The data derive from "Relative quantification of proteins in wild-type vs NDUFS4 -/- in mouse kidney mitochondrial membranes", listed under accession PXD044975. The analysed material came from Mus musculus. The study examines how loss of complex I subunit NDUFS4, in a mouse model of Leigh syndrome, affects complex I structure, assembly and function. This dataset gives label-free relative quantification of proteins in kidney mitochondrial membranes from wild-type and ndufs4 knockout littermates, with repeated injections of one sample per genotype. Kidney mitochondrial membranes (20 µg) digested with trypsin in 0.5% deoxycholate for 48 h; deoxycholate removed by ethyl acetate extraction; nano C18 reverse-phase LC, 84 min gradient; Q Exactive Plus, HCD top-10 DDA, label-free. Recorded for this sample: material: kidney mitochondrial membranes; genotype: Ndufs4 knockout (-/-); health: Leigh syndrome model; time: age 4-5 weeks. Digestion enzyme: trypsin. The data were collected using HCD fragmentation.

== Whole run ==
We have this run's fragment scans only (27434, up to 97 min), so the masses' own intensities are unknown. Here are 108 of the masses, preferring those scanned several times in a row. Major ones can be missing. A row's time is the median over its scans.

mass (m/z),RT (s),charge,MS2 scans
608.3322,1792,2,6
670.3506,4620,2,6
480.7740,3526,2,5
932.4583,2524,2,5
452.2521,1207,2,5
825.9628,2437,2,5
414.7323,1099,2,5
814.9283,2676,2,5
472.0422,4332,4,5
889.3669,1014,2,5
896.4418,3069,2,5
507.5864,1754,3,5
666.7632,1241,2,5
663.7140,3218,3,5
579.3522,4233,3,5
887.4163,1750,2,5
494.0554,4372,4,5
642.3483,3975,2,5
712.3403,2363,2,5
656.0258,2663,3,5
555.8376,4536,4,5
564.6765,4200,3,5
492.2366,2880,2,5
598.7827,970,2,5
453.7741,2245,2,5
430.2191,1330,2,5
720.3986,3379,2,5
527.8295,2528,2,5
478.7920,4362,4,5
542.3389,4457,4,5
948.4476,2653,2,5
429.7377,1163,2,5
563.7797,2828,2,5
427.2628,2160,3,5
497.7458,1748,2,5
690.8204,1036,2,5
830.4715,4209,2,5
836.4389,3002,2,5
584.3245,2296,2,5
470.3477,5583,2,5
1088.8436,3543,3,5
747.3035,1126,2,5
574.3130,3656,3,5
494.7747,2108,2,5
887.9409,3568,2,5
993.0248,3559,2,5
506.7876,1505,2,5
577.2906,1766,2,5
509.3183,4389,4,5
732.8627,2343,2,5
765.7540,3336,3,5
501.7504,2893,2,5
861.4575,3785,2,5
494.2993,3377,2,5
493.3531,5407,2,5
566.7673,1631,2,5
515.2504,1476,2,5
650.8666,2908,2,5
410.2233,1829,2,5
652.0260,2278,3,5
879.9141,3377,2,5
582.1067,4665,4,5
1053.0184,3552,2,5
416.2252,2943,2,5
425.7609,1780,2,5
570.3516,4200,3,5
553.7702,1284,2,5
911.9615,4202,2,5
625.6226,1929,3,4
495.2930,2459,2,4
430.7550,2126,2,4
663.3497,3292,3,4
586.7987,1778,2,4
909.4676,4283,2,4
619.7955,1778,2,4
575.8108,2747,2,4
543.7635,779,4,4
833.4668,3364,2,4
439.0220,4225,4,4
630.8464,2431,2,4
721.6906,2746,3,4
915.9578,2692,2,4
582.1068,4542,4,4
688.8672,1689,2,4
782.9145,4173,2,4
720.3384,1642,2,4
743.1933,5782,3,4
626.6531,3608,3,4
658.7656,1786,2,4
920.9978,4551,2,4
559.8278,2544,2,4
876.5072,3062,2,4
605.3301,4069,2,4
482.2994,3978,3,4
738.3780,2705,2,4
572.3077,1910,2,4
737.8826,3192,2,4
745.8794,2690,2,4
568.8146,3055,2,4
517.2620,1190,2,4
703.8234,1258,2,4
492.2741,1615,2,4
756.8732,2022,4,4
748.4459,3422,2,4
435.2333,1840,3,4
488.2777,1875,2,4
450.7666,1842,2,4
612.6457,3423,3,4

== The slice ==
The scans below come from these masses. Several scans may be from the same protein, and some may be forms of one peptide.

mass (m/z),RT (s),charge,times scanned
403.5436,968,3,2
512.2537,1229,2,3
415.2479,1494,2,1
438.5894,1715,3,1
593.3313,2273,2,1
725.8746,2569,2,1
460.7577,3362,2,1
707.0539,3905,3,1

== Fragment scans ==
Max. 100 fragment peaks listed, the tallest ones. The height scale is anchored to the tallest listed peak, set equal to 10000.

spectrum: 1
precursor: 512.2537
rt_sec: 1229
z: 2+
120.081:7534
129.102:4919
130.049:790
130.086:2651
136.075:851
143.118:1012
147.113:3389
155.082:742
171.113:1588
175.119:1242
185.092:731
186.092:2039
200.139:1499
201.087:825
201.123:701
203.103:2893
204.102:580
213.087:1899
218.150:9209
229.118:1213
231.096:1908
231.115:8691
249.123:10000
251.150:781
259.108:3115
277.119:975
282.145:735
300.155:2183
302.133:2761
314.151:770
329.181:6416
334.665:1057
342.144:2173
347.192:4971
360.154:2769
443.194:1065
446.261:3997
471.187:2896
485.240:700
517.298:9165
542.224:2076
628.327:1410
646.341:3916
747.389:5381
Leading candidate: EFTEAVEAK, probability 99%
Annotation: 120.081 imm. F, 129.102 y(1)-H2O, 130.086 y(1)-NH3, 143.118 AV-CO internal, 147.113 y(1), 171.113 AV internal, 200.139 y(2)-H2O, 201.087 EA internal, 201.123 y(2)-NH3, 203.103 TE-CO internal, 213.087 TE-H2O internal, 218.150 y(2), 229.118 VE internal, 231.096 TE internal, 249.123 a(2), 259.108 b(2)-H2O, 277.119 b(2), 282.145 EAV-H2O internal, 300.155 EAV internal, 302.133 TEA internal, 329.181 y(3)-H2O, 347.192 y(3), 360.154 b(3)-H2O, 446.261 y(4), 517.298 y(5), 628.327 y(6)-H2O, 646.341 y(6), 747.389 y(7)

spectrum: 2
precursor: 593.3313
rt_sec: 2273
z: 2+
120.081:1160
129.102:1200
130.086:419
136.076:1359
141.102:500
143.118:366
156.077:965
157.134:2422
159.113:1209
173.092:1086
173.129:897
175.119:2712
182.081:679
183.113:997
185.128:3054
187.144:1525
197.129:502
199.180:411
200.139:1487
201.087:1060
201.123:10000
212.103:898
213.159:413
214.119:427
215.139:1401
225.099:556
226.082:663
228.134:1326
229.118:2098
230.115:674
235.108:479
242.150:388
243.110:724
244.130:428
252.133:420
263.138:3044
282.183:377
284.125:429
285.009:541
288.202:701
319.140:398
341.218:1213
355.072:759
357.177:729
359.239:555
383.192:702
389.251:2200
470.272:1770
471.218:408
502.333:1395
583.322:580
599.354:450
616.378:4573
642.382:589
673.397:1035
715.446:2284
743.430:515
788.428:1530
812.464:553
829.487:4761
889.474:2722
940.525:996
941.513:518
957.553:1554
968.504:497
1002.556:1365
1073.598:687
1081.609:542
Leading candidate: DLQNVNITLR, probability 99%
Annotation: 175.119 y(1), 187.144 IT-CO internal, 197.129 IT-H2O internal, 200.139 NI-CO internal, 201.123 a(2), 214.119 NV internal, 215.139 IT internal, 228.134 NI internal, 229.118 b(2), 242.150 LQ internal, 243.110 QN internal, 288.202 y(2), 357.177 b(3), 389.251 y(3), 470.272 y(8)-H2O++, 471.218 b(4), 502.333 y(4), 599.354 y(5)-NH3, 616.378 y(5), 715.446 y(6), 812.464 y(7)-NH3, 829.487 y(7), 940.525 y(8)-NH3, 957.553 y(8)
Likely co-fragmented peptide: IALTDNSLIAR/2 at m/z 593.84, with 185.128 b(2), 359.239 y(3), 673.397 y(6), 788.428 y(7), 889.474 y(8), 1002.556 y(9), 1073.598 y(10)

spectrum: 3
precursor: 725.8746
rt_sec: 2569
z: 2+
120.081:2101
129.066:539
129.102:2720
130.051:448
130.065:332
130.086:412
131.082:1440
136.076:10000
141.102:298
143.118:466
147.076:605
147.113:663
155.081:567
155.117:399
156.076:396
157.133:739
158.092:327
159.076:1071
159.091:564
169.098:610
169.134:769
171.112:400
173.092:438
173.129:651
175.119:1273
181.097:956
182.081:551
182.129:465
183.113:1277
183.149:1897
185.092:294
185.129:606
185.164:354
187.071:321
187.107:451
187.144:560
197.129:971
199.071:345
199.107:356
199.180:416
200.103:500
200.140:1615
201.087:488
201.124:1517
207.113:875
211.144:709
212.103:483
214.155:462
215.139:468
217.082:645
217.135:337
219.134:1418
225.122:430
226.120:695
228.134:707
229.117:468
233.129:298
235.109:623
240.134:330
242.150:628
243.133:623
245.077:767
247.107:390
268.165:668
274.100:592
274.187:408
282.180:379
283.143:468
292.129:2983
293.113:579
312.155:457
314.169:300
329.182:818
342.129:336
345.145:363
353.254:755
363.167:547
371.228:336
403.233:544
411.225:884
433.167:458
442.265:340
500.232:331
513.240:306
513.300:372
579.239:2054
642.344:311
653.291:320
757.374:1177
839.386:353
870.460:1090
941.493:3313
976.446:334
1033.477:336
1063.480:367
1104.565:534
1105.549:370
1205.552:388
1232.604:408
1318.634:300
Leading candidate: KLEAAEDIAYQLS, probability 99%
Annotation: 136.076 imm. Y, 201.124 y(2)-H2O, 219.134 y(2), 314.169 LEA internal, 329.182 y(3)-H2O, 363.167 AYQ internal, 371.228 b(3), 442.265 b(4), 513.300 b(5), 642.344 b(6), 757.374 b(7), 870.460 b(8), 941.493 b(9), 1063.480 y(10)-NH3, 1104.565 b(10), 1232.604 b(11)

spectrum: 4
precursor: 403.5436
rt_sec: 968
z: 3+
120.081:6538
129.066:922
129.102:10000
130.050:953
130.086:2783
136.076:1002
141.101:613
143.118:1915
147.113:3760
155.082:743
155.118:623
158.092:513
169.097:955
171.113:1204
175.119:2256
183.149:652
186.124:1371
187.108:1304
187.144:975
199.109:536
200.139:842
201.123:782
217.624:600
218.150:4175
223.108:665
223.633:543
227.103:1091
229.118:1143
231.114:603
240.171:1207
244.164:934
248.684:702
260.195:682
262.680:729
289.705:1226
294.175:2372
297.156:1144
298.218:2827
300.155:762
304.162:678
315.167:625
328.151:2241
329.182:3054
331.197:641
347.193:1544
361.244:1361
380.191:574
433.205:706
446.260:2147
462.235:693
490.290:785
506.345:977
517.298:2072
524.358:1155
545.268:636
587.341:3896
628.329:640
Relative to scan 1, the neutral mass is about 185.12 Da heavier. Recurring here: scan 1's y(1), y(2), y(3), y(4) and y(5). Moved by the same mass: that scan's b(2) to 462.235 (b(4) here).
Leading candidate: GKEFTEAVEAK, probability 99%
Annotation: 120.081 imm. F, 129.102 y(1)-H2O, 130.086 y(1)-NH3, 147.113 y(1), 169.097 b(2)-NH3, 186.124 b(2), 200.139 y(2)-H2O, 201.123 y(2)-NH3, 218.150 y(2), 223.108 b(4)-NH3++, 223.633 y(4)++, 297.156 b(3)-H2O, 300.155 EAV internal, 315.167 b(3), 329.182 y(3)-H2O, 347.193 y(3), 446.260 y(4), 462.235 b(4), 517.298 y(5), 545.268 b(5)-H2O, 628.329 y(6)-H2O

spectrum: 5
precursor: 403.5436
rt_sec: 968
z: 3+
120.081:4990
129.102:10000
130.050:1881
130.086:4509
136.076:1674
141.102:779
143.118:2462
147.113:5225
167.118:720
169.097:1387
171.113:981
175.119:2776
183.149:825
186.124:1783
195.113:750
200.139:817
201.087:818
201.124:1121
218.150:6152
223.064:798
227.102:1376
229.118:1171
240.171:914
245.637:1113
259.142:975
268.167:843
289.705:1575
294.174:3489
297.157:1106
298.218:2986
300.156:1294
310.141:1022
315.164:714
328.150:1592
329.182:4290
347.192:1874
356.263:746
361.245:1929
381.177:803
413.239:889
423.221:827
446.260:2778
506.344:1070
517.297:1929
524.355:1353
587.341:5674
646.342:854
Same precursor as scan 4 and at about the same time. Shared peaks include that scan's b(2), b(3), y(1), y(2), y(3), y(4) and y(5).
Leading candidate: GKEFTEAVEAK, probability 99%
Annotation: 120.081 imm. F, 129.102 y(1)-H2O, 130.086 y(1)-NH3, 143.118 AV-CO internal, 147.113 y(1), 169.097 b(2)-NH3, 171.113 AV internal, 186.124 b(2), 200.139 y(2)-H2O, 201.087 EA internal, 201.124 y(2)-NH3, 218.150 y(2), 229.118 VE internal, 297.157 b(3)-H2O, 300.156 EAV internal, 315.164 b(3), 329.182 y(3)-H2O, 347.192 y(3), 446.260 y(4), 517.297 y(5), 646.342 y(6)

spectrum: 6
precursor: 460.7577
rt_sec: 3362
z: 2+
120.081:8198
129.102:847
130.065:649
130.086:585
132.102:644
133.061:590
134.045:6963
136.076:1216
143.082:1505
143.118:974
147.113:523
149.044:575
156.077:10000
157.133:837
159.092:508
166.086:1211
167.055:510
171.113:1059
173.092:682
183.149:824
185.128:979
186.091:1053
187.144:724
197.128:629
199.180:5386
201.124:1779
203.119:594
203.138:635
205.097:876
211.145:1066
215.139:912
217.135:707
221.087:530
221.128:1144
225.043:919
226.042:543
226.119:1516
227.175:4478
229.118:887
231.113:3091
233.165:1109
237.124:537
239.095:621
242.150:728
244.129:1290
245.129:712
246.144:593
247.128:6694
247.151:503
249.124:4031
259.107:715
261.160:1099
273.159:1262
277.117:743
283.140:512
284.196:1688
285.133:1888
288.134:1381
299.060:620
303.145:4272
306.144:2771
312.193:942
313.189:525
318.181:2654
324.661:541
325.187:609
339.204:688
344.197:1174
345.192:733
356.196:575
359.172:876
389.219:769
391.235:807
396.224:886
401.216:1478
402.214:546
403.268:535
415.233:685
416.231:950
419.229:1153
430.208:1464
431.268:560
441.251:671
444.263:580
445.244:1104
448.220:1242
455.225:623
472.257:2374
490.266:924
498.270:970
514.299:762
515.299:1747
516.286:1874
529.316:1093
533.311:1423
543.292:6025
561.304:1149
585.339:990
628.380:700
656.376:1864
Leading candidate: AATFGLILD, probability 99%
Annotation: 120.081 imm. F, 134.045 y(1), 143.082 b(2), 226.119 b(3)-H2O, 229.118 y(2)-H2O, 244.129 b(3), 247.128 y(2), 284.196 GLI internal, 288.134 TFG-H2O internal, 306.144 TFG internal, 318.181 FGL internal, 419.229 TFGL internal, 430.208 b(5)-H2O, 431.268 FGLI internal, 448.220 b(5), 533.311 a(6), 543.292 b(6)-H2O, 561.304 b(6), 656.376 b(7)-H2O

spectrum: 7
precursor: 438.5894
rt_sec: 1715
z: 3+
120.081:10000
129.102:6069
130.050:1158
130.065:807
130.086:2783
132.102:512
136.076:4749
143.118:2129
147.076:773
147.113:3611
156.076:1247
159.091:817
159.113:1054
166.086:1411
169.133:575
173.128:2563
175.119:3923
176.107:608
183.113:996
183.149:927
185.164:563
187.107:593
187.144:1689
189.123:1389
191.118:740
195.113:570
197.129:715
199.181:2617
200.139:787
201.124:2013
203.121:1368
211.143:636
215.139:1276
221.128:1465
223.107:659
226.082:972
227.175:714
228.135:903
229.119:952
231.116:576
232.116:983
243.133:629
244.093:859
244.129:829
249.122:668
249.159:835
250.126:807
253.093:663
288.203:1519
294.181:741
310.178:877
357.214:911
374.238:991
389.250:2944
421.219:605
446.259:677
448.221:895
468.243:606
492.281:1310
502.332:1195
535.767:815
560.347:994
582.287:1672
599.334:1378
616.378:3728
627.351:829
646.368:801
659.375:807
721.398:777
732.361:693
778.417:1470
Against scan 2, the neutral mass is about 128.10 Da heavier. The peaks in common include scan 2's y(1), y(2), y(3), y(4) and y(5). Moved by the same mass: scan 2's b(2) to 357.214 (b(3) here).
Leading candidate: KDLQNVNITLR, probability 99%
Annotation: 175.119 y(1), 244.129 b(2), 288.203 y(2), 357.214 b(3), 389.250 y(3), 468.243 b(4)-NH3, 502.332 y(4), 582.287 b(5)-NH3, 616.378 y(5)

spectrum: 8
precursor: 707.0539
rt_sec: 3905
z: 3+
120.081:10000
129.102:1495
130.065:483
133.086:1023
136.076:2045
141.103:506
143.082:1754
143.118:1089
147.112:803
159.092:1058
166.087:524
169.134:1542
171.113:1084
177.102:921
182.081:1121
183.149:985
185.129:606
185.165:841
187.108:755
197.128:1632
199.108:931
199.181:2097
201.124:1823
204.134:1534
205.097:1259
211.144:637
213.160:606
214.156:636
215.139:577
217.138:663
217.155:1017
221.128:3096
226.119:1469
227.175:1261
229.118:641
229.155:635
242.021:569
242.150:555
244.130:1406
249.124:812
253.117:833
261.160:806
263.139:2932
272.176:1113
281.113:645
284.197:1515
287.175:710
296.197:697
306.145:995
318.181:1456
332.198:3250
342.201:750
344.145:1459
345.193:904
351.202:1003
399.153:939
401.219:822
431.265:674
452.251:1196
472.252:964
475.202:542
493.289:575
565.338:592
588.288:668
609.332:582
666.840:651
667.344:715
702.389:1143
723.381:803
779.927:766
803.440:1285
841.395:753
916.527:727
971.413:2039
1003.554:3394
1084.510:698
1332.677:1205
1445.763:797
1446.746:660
Relative to scan 6, this peptide measures about 1198.64 Da heavier. The peaks in common include that scan's b(2) and b(3). Shifted by that mass: that scan's y(1) to 1332.677 (y(12) here), y(2) to 1445.763 (y(13) here).
Leading candidate: AATFGLILDDVSLTHLTFGK, probability 99%
Annotation: 120.081 imm. F, 129.102 y(1)-H2O, 143.082 b(2), 147.112 y(1), 187.108 y(2)-NH3, 204.134 y(2), 226.119 b(3)-H2O, 244.130 b(3), 284.197 GLI internal, 306.145 TFG internal, 318.181 FGL internal, 342.201 ILD internal, 344.145 LDD internal, 351.202 y(3), 431.265 FGLI internal, 452.251 y(4), 565.338 y(5), 609.332 y(11)++, 666.840 y(12)++, 667.344 y(12)++ M+1, 702.389 y(6), 723.381 y(13)++, 779.927 y(14)++, 803.440 y(7), 916.527 y(8), 1003.554 y(9), 1332.677 y(12), 1445.763 y(13)

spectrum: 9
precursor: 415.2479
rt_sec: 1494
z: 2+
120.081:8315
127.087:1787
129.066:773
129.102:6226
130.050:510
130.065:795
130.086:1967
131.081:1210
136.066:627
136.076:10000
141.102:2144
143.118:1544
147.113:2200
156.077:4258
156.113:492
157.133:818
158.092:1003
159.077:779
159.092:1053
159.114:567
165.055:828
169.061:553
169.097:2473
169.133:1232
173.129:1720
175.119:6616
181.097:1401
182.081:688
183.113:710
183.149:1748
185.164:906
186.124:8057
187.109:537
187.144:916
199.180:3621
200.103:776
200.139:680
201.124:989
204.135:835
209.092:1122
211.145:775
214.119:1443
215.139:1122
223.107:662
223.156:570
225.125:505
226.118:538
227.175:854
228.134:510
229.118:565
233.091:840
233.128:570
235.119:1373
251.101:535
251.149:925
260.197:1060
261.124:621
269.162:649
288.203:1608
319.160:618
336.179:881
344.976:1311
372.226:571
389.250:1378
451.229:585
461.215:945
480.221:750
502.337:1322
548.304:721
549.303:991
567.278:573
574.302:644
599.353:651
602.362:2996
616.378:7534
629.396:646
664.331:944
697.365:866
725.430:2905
Relative to scan 2, this peptide measures about 356.17 Da lighter. The peaks in common include scan 2's y(1), y(2), y(3), y(4) and y(5).
Leading candidate: NVNITLR, probability 98%
Annotation: 158.092 y(1)-NH3, 175.119 y(1), 186.124 a(2), 214.119 b(2), 288.203 y(2), 372.226 y(3)-NH3, 389.250 y(3), 502.337 y(4), 599.353 y(5)-NH3, 616.378 y(5)

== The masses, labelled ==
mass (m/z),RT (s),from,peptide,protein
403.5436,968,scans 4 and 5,GKEFTEAVEAK,Phb1
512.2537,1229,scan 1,EFTEAVEAK,Phb1
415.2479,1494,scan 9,NVNITLR,Phb1 (or a close relative)
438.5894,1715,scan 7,KDLQNVNITLR,Phb1
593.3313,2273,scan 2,DLQNVNITLR,Phb1
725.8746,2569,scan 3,KLEAAEDIAYQLS,Phb1
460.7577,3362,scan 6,AATFGLILD,Phb1
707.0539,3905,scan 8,AATFGLILDDVSLTHLTFGK,Phb1

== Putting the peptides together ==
- Scans 1, 2, 3, 4, 5, 6, 7, 8 and 9: 8 peptides of Prohibitin 1 (Phb1, P67778). These scans cover residues 83-93, 158-186 and 240-252 of its 272 residues. 1 of the peptides could also come from a close relative.